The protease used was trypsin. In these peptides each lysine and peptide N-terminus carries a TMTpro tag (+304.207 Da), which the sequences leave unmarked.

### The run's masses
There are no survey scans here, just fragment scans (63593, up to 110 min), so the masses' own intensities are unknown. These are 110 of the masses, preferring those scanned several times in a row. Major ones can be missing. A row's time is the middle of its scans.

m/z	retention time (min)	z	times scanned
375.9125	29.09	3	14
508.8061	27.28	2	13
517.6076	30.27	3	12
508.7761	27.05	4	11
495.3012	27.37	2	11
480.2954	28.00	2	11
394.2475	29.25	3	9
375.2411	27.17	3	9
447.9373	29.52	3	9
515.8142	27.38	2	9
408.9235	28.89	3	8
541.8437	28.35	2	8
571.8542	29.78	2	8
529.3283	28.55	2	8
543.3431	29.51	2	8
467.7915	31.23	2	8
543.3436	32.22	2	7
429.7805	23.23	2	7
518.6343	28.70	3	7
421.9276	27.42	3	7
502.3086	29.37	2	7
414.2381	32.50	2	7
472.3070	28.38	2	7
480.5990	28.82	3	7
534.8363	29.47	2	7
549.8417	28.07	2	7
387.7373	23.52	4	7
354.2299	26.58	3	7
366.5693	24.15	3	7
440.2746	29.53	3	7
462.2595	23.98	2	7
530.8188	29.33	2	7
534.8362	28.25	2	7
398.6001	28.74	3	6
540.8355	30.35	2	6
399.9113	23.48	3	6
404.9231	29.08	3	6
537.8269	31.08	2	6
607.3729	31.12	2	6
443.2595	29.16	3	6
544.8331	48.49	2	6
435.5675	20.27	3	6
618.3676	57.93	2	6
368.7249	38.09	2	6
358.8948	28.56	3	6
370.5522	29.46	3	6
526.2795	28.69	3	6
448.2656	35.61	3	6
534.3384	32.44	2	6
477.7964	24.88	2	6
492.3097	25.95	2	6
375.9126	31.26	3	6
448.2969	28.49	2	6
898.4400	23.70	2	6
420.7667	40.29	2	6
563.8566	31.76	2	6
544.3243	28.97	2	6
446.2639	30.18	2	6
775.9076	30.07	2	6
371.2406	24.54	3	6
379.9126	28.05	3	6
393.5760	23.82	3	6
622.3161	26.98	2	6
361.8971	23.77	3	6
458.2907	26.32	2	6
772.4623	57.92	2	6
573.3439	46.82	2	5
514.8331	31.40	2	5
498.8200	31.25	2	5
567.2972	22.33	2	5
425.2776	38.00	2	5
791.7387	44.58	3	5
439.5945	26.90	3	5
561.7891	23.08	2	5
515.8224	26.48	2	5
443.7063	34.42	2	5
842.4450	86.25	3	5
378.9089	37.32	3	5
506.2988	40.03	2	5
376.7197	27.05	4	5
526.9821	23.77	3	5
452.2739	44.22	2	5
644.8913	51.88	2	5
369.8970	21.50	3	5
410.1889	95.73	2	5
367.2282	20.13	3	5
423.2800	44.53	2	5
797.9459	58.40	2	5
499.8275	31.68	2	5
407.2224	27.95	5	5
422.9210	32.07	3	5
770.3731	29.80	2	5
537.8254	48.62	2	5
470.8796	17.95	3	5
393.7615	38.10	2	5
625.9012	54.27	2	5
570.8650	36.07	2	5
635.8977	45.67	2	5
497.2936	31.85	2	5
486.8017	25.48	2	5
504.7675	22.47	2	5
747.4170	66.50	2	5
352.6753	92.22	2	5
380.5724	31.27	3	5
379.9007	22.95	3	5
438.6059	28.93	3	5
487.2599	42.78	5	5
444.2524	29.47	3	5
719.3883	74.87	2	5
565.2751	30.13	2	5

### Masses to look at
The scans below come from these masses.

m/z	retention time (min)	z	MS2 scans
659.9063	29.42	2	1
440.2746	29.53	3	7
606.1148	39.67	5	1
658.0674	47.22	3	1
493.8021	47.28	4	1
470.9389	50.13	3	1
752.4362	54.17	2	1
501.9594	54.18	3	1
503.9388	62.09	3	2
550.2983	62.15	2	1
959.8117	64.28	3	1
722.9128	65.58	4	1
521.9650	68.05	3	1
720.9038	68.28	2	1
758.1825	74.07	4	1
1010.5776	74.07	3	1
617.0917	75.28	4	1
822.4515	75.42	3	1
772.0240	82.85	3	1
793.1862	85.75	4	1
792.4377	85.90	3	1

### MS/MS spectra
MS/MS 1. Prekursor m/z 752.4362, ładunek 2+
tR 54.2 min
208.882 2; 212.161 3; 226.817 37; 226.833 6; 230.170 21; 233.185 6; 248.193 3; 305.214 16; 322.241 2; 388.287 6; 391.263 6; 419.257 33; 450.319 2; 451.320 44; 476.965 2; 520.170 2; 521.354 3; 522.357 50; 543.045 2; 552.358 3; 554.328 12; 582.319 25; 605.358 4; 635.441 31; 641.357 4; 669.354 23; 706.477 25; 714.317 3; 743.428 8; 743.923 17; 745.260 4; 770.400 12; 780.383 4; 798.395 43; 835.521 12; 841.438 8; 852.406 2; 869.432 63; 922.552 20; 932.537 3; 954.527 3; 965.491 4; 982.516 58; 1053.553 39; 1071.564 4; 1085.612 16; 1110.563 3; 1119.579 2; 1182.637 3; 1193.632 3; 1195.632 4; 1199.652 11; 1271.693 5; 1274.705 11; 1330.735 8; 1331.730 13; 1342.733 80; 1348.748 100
Sequences that fit:
  NYSEALAK 99%
Annotation: 305.214 cleaved tag, 391.263 a1, 419.257 b1, 451.320 y1, 522.357 y2, 554.328 a2, 582.319 b2, 635.441 y3, 641.357 a3, 669.354 b3, 706.477 y4, 743.428 p-H2O 2+, 743.923 p-NH3 2+, 770.400 a4, 780.383 b4-H2O, 798.395 b4, 835.521 y5, 841.438 a5, 852.406 b5-NH3, 869.432 b5, 922.552 y6, 954.527 a6, 965.491 b6-NH3, 982.516 b6, 1053.553 b7, 1085.612 y7

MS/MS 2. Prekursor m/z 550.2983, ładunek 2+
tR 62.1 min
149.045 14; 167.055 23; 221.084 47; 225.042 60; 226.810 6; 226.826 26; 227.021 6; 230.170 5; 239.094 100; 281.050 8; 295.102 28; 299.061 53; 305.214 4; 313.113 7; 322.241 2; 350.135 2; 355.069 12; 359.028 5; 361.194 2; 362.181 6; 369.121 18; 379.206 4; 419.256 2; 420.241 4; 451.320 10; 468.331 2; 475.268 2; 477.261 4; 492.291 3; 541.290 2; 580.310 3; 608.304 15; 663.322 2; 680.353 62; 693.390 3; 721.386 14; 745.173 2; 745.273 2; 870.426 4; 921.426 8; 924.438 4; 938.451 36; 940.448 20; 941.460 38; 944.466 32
Sequences that fit:
  DGMLFGR 95%
Annotation: 305.214 cleaved tag, 362.181 y3-NH3, 379.206 y3, 420.241 b1, 475.268 y4-NH3, 477.261 b2, 492.291 y4, 541.290 p-H2O 2+, 580.310 a3, 608.304 b3, 663.322 y6-NH3, 680.353 y6, 693.390 a4, 721.386 b4

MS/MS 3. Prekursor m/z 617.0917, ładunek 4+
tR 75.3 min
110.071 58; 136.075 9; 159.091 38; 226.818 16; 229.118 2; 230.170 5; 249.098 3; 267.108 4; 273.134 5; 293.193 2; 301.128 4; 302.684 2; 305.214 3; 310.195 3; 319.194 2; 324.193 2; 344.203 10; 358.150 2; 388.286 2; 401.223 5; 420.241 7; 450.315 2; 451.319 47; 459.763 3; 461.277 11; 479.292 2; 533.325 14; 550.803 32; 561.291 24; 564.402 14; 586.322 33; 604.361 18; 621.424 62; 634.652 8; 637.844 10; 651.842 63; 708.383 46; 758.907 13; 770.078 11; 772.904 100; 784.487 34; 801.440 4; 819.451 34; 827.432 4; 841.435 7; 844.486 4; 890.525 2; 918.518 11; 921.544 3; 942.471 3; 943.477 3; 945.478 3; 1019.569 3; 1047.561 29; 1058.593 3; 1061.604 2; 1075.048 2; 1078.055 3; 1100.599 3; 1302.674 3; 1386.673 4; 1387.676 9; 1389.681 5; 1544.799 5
Sequences that fit:
  GREPQLDAMLEHYGIK 99%
Annotation: 110.071 imm H, 136.075 imm Y, 229.118 int. LD, 249.098 int. EH-H2O, 267.108 int. EH, 273.134 int. HY-CO, 301.128 int. HY, 305.214 cleaved tag, 324.193 b3 2+, 358.150 int. HYG, 451.319 y1, 461.277 y5 2+, 550.803 b7 2+, 561.291 b12 3+, 564.402 y2, 586.322 b8 2+, 621.424 y3, 634.652 b14 3+, 651.842 b9 2+, 708.383 b10 2+, 772.904 b11 2+, 784.487 y4, 841.435 b12 2+, 921.544 y5, 942.471 b14-H2O 2+, 1100.599 b7, 1302.674 b9, 1544.799 b11

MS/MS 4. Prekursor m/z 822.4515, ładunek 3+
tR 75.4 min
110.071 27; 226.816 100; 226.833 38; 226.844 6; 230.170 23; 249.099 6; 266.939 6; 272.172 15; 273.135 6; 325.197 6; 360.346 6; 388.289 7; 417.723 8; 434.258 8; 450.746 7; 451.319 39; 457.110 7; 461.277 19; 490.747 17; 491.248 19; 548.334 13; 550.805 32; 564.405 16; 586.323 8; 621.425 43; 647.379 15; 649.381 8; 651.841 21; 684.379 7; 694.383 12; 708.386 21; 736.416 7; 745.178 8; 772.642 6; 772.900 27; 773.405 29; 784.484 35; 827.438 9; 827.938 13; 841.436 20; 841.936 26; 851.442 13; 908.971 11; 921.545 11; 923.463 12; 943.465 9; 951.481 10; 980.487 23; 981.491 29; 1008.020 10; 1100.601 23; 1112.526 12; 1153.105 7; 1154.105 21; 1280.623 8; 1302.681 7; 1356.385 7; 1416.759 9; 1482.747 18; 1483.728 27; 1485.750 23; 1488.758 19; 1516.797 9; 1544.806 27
The same neutral mass as scan 3, in a different charge state and at about the same time. Recurring here: scan 3's b11 2+, b12 2+, y1, y2, y3, y4, y5 and y5 2+.
Sequences that fit:
  GREPQLDAMLEHYGIK 99%
Annotation: 110.071 imm H, 451.319 y1, 461.277 y5 2+, 550.805 b7 2+, 564.405 y2, 586.323 b8 2+, 621.425 y3, 647.379 b3, 651.841 b9 2+, 708.386 b10 2+, 772.900 b11 2+, 773.405 b11 2+ isotope, 784.484 y4, 841.436 b12 2+, 841.936 b12 2+ isotope, 921.545 y5, 951.481 b14 2+, 1008.020 b15 2+, 1100.601 b7, 1302.681 b9, 1544.806 b11

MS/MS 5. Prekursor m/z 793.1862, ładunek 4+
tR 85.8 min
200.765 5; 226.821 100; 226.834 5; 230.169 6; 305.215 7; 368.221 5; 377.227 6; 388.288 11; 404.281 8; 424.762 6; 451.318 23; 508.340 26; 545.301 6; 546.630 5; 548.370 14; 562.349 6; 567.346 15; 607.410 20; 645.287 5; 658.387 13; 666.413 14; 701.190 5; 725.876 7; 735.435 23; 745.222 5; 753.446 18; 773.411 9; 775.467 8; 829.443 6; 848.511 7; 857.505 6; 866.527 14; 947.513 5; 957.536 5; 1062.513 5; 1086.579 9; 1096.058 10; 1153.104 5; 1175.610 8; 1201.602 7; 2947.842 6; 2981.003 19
Sequences that fit:
  VYVSILGDEKQQDEALDLLQER 99%
Annotation: 305.215 cleaved tag, 404.281 b1, 545.301 y4, 567.346 b2, 658.387 y5, 666.413 b3, 735.435 b4-H2O, 753.446 b4, 773.411 y6, 848.511 b5-H2O, 866.527 b5, 957.536 y8, 1086.579 y9, 1096.058 y16 2+, 1201.602 y10

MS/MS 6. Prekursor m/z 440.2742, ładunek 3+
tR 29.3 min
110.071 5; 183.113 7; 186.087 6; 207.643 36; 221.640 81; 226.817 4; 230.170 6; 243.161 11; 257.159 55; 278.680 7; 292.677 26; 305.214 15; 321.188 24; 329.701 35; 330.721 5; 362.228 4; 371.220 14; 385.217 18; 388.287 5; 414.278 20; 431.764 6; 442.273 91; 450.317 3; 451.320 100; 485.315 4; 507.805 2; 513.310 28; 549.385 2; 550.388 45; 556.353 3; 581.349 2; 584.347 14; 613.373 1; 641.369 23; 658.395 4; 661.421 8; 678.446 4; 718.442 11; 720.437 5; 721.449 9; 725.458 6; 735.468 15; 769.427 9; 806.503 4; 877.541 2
Sequences that fit:
  HAAGQVK 99%
Annotation: 110.071 imm H, 186.087 int. GQ, 221.640 b1 2+, 257.159 b2 2+, 292.677 b3 2+, 305.214 cleaved tag, 321.188 b4 2+, 385.217 b5 2+, 414.278 a1, 442.273 b1, 451.320 y1, 485.315 a2, 513.310 b2, 550.388 y2, 556.353 a3, 584.347 b3, 613.373 a4, 641.369 b4, 661.421 y3-NH3, 678.446 y3, 718.442 y4-NH3, 735.468 y4, 769.427 b5, 806.503 y5, 877.541 y6

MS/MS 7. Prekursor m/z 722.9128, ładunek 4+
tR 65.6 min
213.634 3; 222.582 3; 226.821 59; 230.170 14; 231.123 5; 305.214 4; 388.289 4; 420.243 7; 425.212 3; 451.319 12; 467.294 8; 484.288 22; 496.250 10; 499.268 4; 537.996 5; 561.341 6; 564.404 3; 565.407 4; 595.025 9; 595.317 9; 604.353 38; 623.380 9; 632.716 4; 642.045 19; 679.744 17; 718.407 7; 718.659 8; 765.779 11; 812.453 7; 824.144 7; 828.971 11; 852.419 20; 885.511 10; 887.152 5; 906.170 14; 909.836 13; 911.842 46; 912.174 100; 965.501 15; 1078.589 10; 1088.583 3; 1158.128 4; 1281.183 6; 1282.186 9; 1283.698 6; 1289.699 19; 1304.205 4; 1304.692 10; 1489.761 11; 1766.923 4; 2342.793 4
Sequences that fit:
  DKDKPNAEILEQVAYSR 99%
Annotation: 305.214 cleaved tag, 420.243 b1, 425.212 y3, 467.294 b4 3+, 484.288 b3 2+, 496.250 y4, 561.341 b7 3+, 595.317 y5, 604.353 b8 3+, 642.045 b9 3+, 679.744 b10 3+, 718.407 p-H2O 4+, 718.659 p-NH3 4+, 852.419 y7, 965.501 y8, 1078.589 y9, 1489.761 y13

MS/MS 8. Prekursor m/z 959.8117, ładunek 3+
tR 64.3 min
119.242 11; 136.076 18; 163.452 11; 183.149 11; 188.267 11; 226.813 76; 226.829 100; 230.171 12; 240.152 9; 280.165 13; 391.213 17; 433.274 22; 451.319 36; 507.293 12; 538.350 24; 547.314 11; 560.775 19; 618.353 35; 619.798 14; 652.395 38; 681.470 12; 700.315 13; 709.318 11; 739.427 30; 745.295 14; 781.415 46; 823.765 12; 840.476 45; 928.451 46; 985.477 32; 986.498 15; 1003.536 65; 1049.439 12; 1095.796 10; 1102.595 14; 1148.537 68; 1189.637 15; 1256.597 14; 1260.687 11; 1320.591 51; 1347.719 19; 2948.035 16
Sequences that fit:
  QGGAYM[Oxidation]GYN[Deamidated]GPLSASVYTSNSK 90%
Annotation: 136.076 imm Y, 433.274 b1, 451.319 y1, 538.350 y2, 547.314 b3, 618.353 b4, 652.395 y3, 739.427 y4, 781.415 b5, 840.476 y5, 928.451 b6, 985.477 b7, 986.498 y6-NH3, 1003.536 y6, 1102.595 y7, 1148.537 b8, 1189.637 y8, 1260.687 y9, 1320.591 b10, 1347.719 y10

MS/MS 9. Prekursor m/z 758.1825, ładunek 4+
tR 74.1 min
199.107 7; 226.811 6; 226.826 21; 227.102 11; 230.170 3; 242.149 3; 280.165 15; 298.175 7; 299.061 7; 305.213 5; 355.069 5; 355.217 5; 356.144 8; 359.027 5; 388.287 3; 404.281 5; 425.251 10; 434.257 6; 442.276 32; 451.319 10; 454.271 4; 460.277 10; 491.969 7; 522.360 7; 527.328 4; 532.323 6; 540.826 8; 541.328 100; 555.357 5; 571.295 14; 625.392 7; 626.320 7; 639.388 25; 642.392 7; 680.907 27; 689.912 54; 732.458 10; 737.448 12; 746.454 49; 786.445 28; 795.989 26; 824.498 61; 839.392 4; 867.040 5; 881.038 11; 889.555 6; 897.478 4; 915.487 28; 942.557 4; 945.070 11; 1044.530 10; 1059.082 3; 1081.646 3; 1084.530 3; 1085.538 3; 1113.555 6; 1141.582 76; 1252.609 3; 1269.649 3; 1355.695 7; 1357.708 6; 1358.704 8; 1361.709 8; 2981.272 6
Sequences that fit:
  EQSKPVTIVGLQPEEGSSIPGIR 99%
Annotation: 199.107 int. PE-CO, 227.102 int. PE, 242.149 int. LQ, 280.165 int. PVT-H2O, 298.175 int. PVT, 305.213 cleaved tag, 356.144 int. PEE, 425.251 y4-NH3, 434.257 b1, 442.276 y4, 532.323 b4-H2O 2+, 541.328 b4 2+, 555.357 y5, 571.295 y11 2+, 626.320 y12-H2O 2+, 639.388 b6 2+, 642.392 y6, 680.907 b7-H2O 2+, 689.912 b7 2+, 737.448 b8-H2O 2+, 746.454 b8 2+, 786.445 y8, 795.989 b9 2+, 824.498 b10 2+, 881.038 b11 2+, 897.478 y9-H2O, 915.487 y9, 945.070 b12 2+, 1044.530 y10, 1081.646 b4, 1141.582 y11, 1252.609 y12-NH3, 1269.649 y12

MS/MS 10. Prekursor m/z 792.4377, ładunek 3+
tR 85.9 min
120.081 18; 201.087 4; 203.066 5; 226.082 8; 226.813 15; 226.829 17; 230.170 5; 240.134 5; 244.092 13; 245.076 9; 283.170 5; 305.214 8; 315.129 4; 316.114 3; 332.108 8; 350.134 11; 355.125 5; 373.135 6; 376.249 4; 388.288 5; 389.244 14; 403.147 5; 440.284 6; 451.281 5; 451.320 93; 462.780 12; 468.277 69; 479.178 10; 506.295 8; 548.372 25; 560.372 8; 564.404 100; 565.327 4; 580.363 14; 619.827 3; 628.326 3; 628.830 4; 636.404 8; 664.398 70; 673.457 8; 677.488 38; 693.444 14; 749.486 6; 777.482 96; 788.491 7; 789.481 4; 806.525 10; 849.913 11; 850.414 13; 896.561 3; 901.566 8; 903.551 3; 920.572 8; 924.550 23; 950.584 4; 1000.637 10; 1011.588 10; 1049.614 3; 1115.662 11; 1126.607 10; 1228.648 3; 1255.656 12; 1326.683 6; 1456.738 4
Sequences that fit:
  YPVIFSDEAENEILK 99%
Annotation: 120.081 imm F, 201.087 int. EA, 203.066 int. SD, 226.082 int. EN-H2O, 244.092 int. EN, 245.076 int. DE, 305.214 cleaved tag, 315.129 int. AEN, 316.114 int. DEA, 332.108 int. SDE, 350.134 int. FSD, 355.125 int. ENE-H2O, 373.135 int. ENE, 403.147 int. SDEA, 440.284 a1, 451.320 y1, 468.277 b1, 479.178 int. FSDE, 564.404 y2, 565.327 b2, 636.404 a3, 664.398 b3, 677.488 y3, 749.486 a4, 777.482 b4, 806.525 y4, 896.561 a5, 903.551 y5-NH3, 920.572 y5, 924.550 b5, 1011.588 b6, 1049.614 y6, 1126.607 b7, 1255.656 b8, 1326.683 b9

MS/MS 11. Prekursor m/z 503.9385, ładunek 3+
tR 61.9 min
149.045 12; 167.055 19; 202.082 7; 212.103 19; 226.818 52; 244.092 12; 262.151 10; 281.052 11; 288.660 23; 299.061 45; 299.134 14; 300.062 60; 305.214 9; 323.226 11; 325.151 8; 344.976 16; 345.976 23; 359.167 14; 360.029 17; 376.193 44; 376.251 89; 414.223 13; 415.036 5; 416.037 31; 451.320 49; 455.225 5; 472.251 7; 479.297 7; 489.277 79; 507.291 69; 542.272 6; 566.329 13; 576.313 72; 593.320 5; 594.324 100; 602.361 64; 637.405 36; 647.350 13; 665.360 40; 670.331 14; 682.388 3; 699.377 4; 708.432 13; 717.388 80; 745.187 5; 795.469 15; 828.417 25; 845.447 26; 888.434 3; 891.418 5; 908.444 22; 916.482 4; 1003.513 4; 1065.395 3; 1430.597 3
Sequences that fit:
  AMSAQDLLNSR 99%
Annotation: 202.082 int. NS, 244.092 int. QD, 262.151 y2, 305.214 cleaved tag, 359.167 y3-NH3, 376.193 y3, 376.251 b1, 414.223 y7-H2O 2+, 472.251 y4-NH3, 479.297 a2, 489.277 y4, 507.291 b2, 566.329 a3, 576.313 b3-H2O, 594.324 b3, 602.361 y5, 647.350 b4-H2O, 665.360 b4, 699.377 y6-H2O, 717.388 y6, 828.417 y7-NH3, 845.447 y7, 891.418 b6-NH3, 908.444 b6, 916.482 y8, 1003.513 y9

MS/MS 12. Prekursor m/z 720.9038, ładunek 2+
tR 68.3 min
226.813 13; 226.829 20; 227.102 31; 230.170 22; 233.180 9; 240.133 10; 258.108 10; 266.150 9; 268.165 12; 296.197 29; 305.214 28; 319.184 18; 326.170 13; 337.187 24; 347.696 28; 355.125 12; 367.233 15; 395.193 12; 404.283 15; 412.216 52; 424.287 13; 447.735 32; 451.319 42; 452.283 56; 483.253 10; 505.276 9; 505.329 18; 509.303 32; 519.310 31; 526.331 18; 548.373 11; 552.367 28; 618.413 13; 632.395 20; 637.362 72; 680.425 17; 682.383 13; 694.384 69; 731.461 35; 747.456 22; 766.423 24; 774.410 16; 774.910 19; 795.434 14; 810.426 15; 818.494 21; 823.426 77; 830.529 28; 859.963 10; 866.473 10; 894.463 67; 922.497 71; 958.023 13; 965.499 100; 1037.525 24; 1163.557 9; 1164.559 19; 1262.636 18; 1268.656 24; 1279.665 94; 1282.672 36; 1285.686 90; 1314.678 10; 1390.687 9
Sequences that fit:
  VDLVVYTGDR 90%
Annotation: 305.214 cleaved tag, 404.283 b1, 519.310 b2, 632.395 b3, 731.461 b4, 830.529 b5, 922.497 y8, 1037.525 y9

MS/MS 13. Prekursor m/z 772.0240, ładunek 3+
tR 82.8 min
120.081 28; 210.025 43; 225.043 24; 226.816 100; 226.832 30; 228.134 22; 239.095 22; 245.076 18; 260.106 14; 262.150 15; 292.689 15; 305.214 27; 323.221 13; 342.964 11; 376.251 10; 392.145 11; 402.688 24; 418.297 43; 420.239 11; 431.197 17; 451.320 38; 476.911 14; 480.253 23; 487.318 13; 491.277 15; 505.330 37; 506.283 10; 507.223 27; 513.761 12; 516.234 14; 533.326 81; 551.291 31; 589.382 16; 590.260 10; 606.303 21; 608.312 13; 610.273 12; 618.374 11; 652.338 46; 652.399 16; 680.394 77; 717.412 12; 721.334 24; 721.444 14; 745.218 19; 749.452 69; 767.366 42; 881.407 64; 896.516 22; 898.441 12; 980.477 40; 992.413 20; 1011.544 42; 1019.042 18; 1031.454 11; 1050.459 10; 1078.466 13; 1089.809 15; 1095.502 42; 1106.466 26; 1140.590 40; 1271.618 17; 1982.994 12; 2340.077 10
Sequences that fit: unidentified

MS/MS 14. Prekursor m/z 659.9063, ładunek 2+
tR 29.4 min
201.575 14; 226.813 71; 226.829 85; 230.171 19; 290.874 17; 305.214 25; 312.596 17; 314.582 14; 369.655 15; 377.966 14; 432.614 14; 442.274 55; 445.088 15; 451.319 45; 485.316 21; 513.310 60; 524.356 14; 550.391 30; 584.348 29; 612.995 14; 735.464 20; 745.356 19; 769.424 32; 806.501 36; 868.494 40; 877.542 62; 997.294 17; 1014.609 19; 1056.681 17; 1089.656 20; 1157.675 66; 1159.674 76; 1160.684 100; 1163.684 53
The same neutral mass as scan 6, in a different charge state and at about the same time. The peaks in common include scan 6's b2, b3, b5, y1, y2, y4, y5 and y6.
Sequences that fit:
  HAAGQVK 99%
Annotation: 305.214 cleaved tag, 442.274 b1, 451.319 y1, 485.316 a2, 513.310 b2, 550.391 y2, 584.348 b3, 735.464 y4, 769.424 b5, 806.501 y5, 868.494 b6, 877.542 y6

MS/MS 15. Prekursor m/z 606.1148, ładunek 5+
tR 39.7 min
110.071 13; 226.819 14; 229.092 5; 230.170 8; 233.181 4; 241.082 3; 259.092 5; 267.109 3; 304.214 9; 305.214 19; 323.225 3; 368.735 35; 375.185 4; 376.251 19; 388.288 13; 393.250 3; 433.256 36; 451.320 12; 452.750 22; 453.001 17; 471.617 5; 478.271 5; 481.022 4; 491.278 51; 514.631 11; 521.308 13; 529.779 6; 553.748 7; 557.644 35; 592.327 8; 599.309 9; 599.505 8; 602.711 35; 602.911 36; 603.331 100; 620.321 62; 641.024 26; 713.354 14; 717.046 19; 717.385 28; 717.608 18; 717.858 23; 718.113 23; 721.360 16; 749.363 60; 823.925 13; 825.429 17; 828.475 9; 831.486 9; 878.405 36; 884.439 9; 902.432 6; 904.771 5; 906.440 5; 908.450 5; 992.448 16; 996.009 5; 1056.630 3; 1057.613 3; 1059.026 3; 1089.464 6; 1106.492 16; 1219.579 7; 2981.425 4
Sequences that fit:
  ADEEENNLHEEKDEERK 99%
Annotation: 110.071 imm H, 229.092 int. NN, 241.082 int. EE-H2O, 259.092 int. EE, 267.109 int. HE, 304.214 y2 2+, 305.214 cleaved tag, 368.735 y3 2+, 376.251 b1, 433.256 y4 2+, 451.320 y1, 471.617 y6 3+, 491.278 b2, 514.631 y7 3+, 557.644 y8 3+, 592.327 a3, 602.711 p-NH3 5+, 602.911 p-NH3 5+ isotope, 603.331 y9 3+, 620.321 b3, 641.024 y10 3+, 721.360 b13 3+, 749.363 b4, 878.405 b5, 884.439 y16 3+, 992.448 b6, 1089.464 b7-NH3, 1106.492 b7, 1219.579 b8

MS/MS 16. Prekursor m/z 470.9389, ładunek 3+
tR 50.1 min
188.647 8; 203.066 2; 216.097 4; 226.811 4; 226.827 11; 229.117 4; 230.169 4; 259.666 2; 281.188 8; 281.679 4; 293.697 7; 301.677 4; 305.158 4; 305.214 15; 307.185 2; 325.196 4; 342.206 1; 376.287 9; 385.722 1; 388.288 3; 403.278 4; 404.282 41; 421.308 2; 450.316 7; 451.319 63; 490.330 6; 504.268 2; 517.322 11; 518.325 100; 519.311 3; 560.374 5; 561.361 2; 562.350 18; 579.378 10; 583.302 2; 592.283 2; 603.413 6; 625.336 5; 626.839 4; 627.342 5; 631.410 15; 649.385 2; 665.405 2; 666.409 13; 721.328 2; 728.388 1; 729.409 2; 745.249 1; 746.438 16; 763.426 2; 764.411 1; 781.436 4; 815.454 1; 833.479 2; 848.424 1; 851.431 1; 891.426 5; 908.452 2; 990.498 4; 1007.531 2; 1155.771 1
Sequences that fit:
  VVGLEYRDR 98%
Annotation: 305.158 y4 2+, 305.214 cleaved tag, 376.287 a1, 404.282 b1, 504.268 y8 2+, 560.374 b3, 592.283 y4-NH3, 721.328 y5-NH3, 851.431 y6, 891.426 y7-NH3, 908.452 y7, 990.498 y8-NH3, 1007.531 y8

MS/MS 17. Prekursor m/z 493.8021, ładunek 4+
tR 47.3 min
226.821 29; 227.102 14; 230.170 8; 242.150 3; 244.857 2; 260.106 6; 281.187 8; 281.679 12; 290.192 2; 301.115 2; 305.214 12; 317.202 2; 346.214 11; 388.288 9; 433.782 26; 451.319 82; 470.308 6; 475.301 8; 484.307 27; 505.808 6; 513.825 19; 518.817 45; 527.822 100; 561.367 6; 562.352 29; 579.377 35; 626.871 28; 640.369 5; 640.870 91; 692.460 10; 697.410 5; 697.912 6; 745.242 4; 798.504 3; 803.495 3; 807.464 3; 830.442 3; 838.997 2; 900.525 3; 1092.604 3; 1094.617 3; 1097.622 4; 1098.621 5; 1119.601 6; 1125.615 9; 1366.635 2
Sequences that fit:
  EKTSPELQK 99%
Annotation: 227.102 int. PE, 242.150 int. LQ, 281.679 y2-NH3 2+, 290.192 y2 2+, 305.214 cleaved tag, 433.782 b2 2+, 451.319 y1, 475.301 b3-H2O 2+, 484.307 b3 2+, 518.817 b4-H2O 2+, 527.822 b4 2+, 561.367 y2-H2O, 562.352 y2-NH3, 579.377 y2, 640.870 b6 2+, 692.460 y3, 697.410 b7 2+, 697.912 b7 2+ isotope, 803.495 y4-H2O

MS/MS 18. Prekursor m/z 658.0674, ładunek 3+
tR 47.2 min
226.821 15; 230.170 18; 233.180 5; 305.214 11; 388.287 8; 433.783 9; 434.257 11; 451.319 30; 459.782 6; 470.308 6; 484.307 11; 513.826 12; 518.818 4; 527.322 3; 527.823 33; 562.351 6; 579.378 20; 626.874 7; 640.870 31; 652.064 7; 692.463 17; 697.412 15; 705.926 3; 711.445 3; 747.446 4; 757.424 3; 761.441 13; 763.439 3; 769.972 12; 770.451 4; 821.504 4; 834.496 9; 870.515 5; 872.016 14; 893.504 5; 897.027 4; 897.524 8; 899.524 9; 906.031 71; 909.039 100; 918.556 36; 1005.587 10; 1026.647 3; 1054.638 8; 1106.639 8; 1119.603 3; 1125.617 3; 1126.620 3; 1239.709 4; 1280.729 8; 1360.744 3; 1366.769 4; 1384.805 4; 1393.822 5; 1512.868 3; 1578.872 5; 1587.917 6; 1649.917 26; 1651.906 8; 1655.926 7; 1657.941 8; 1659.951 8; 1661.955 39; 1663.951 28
The same neutral mass as scan 17, at another charge and at about the same time. Recurring here: that scan's b2 2+, b3 2+, b4 2+, b6 2+, b7 2+, y1, y2 and y3.
Sequences that fit:
  EKTSPELQK 99%
Annotation: 305.214 cleaved tag, 433.783 b2 2+, 434.257 b1, 451.319 y1, 459.782 y5 2+, 484.307 b3 2+, 518.818 b4-H2O 2+, 527.823 b4 2+, 562.351 y2-NH3, 579.378 y2, 640.870 b6 2+, 652.064 p-H2O 3+, 692.463 y3, 697.412 b7 2+, 761.441 b8 2+, 769.972 y8 2+, 821.504 y4, 918.556 y5, 1005.587 y6, 1026.647 a4, 1054.638 b4, 1106.639 y7, 1280.729 b6, 1393.822 b7

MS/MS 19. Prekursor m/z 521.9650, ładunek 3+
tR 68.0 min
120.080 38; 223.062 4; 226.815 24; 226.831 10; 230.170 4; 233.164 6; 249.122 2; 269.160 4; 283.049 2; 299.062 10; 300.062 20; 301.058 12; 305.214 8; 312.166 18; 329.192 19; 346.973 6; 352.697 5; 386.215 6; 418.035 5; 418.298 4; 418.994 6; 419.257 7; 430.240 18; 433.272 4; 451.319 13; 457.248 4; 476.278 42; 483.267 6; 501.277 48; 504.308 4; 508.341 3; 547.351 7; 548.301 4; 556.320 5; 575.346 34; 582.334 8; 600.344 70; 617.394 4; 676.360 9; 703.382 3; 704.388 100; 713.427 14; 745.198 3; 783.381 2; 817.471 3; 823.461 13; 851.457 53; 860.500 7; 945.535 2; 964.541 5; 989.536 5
Sequences that fit:
  NGVEFIVATPGR 99%
Annotation: 120.080 imm F, 305.214 cleaved tag, 312.166 y3-NH3, 329.192 y3, 419.257 b1, 430.240 y4, 476.278 b2, 483.267 y5-H2O, 501.277 y5, 547.351 a3, 575.346 b3, 582.334 y6-H2O, 600.344 y6, 704.388 b4, 713.427 y7, 823.461 a5, 851.457 b5, 860.500 y8, 964.541 b6, 989.536 y9

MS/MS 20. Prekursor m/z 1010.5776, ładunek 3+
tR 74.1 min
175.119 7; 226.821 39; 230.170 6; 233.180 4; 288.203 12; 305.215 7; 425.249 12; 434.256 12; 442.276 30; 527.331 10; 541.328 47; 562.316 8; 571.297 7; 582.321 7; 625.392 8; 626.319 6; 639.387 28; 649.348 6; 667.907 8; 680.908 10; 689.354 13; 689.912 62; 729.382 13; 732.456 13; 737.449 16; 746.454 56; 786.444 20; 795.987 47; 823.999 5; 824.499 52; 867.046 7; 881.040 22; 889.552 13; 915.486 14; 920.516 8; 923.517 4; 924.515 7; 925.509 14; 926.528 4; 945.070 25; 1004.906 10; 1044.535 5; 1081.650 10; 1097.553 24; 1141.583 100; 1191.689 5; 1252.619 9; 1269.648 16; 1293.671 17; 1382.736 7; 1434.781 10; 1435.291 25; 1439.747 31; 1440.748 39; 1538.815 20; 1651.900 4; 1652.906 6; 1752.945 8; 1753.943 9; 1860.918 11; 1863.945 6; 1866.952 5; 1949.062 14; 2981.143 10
Same neutral mass as scan 9, at another charge and at about the same time. Recurring here: scan 9's b12 2+, y4, y8, y9, y10, y11, y11 2+ and y12.
Sequences that fit:
  EQSKPVTIVGLQPEEGSSIPGIR 99%
Annotation: 175.119 y1, 288.203 y2, 305.215 cleaved tag, 425.249 y4-NH3, 434.256 b1, 442.276 y4, 541.328 b4 2+, 562.316 b2, 571.297 y11 2+, 626.319 y12-H2O 2+, 639.387 b6 2+, 649.348 b3, 680.908 b7-H2O 2+, 689.912 b7 2+, 737.449 b8-H2O 2+, 746.454 b8 2+, 786.444 y8, 795.987 b9 2+, 824.499 b10 2+, 881.040 b11 2+, 915.486 y9, 945.070 b12 2+, 1004.906 p-NH3 3+, 1044.535 y10, 1081.650 b4, 1141.583 y11, 1252.619 y12-NH3, 1269.648 y12, 1382.736 y13, 1439.747 y14, 1538.815 y15, 1651.900 y16, 1652.906 y16 isotope, 1752.945 y17, 1753.943 y17 isotope, 1949.062 y19
Looks chimeric with: GGYFPVPPVDSAQDIR (2+), giving 582.321 b3, 689.354 y6, 925.509 b6, 1097.553 y10, 1293.671 y12, 1440.748 y13

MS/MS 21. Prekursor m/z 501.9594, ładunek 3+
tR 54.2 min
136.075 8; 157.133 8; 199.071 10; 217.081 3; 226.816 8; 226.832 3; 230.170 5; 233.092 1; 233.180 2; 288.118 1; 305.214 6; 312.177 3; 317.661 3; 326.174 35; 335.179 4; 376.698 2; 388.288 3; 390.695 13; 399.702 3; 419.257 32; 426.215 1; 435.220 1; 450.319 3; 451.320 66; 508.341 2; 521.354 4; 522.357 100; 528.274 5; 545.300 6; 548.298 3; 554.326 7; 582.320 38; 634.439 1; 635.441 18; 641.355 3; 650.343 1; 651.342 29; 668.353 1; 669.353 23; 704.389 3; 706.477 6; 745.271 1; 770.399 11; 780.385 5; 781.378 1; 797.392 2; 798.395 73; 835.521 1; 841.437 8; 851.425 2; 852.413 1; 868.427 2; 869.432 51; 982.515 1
The same neutral mass as scan 1, in a different charge state and at about the same time. Shared peaks include that scan's b4, b5, b6, y1, y2, y3, y4 and y5.
Sequences that fit:
  NYSEALAK 99%
Annotation: 136.075 imm Y, 199.071 int. SE-H2O, 217.081 int. SE, 288.118 int. SEA, 305.214 cleaved tag, 419.257 b1, 451.320 y1, 522.357 y2, 554.326 a2, 582.320 b2, 635.441 y3, 641.355 a3, 651.342 b3-H2O, 669.353 b3, 706.477 y4, 770.399 a4, 780.385 b4-H2O, 798.395 b4, 835.521 y5, 841.437 a5, 851.425 b5-H2O, 852.413 b5-NH3, 869.432 b5, 982.515 b6

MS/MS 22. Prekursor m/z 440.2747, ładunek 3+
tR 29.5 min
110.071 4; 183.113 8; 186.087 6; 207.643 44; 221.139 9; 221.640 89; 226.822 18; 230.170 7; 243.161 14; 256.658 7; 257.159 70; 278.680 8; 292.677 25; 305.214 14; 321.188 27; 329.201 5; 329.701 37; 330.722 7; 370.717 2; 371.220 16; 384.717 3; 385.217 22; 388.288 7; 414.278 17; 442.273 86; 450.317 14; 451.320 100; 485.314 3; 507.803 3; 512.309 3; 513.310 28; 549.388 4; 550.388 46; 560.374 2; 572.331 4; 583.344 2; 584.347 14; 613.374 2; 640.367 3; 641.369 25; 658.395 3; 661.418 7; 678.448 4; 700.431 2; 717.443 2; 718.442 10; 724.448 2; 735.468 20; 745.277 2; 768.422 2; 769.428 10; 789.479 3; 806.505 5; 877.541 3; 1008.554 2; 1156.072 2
The same precursor as scan 6 and at about the same time. The peaks in common include scan 6's b5, b5 2+, y1, y2, y3, y4, y5 and y6.
Sequences that fit:
  HAAGQVK 99%
Annotation: 110.071 imm H, 186.087 int. GQ, 221.640 b1 2+, 257.159 b2 2+, 292.677 b3 2+, 305.214 cleaved tag, 321.188 b4 2+, 385.217 b5 2+, 414.278 a1, 442.273 b1, 451.320 y1, 485.314 a2, 513.310 b2, 550.388 y2, 584.347 b3, 613.374 a4, 641.369 b4, 661.418 y3-NH3, 678.448 y3, 718.442 y4-NH3, 735.468 y4, 769.428 b5, 789.479 y5-NH3, 806.505 y5, 877.541 y6

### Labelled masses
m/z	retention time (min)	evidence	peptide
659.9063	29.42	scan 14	HAAGQVK
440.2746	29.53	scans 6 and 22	HAAGQVK
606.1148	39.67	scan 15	ADEEENNLHEEKDEERK
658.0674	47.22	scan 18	EKTSPELQK
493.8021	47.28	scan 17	EKTSPELQK
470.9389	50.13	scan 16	VVGLEYRDR
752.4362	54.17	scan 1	NYSEALAK
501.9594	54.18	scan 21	NYSEALAK
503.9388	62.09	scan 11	AMSAQDLLNSR
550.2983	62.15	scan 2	DGMLFGR
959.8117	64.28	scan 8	QGGAYM[Oxidation]GYN[Deamidated]GPLSASVYTSNSK
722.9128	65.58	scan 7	DKDKPNAEILEQVAYSR
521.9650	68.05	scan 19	NGVEFIVATPGR
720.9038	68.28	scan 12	VDLVVYTGDR
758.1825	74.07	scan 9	EQSKPVTIVGLQPEEGSSIPGIR
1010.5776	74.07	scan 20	EQSKPVTIVGLQPEEGSSIPGIR
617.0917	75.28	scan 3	GREPQLDAMLEHYGIK
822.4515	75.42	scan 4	GREPQLDAMLEHYGIK
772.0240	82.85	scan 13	unlabelled
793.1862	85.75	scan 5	VYVSILGDEKQQDEALDLLQER
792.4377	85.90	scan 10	YPVIFSDEAENEILK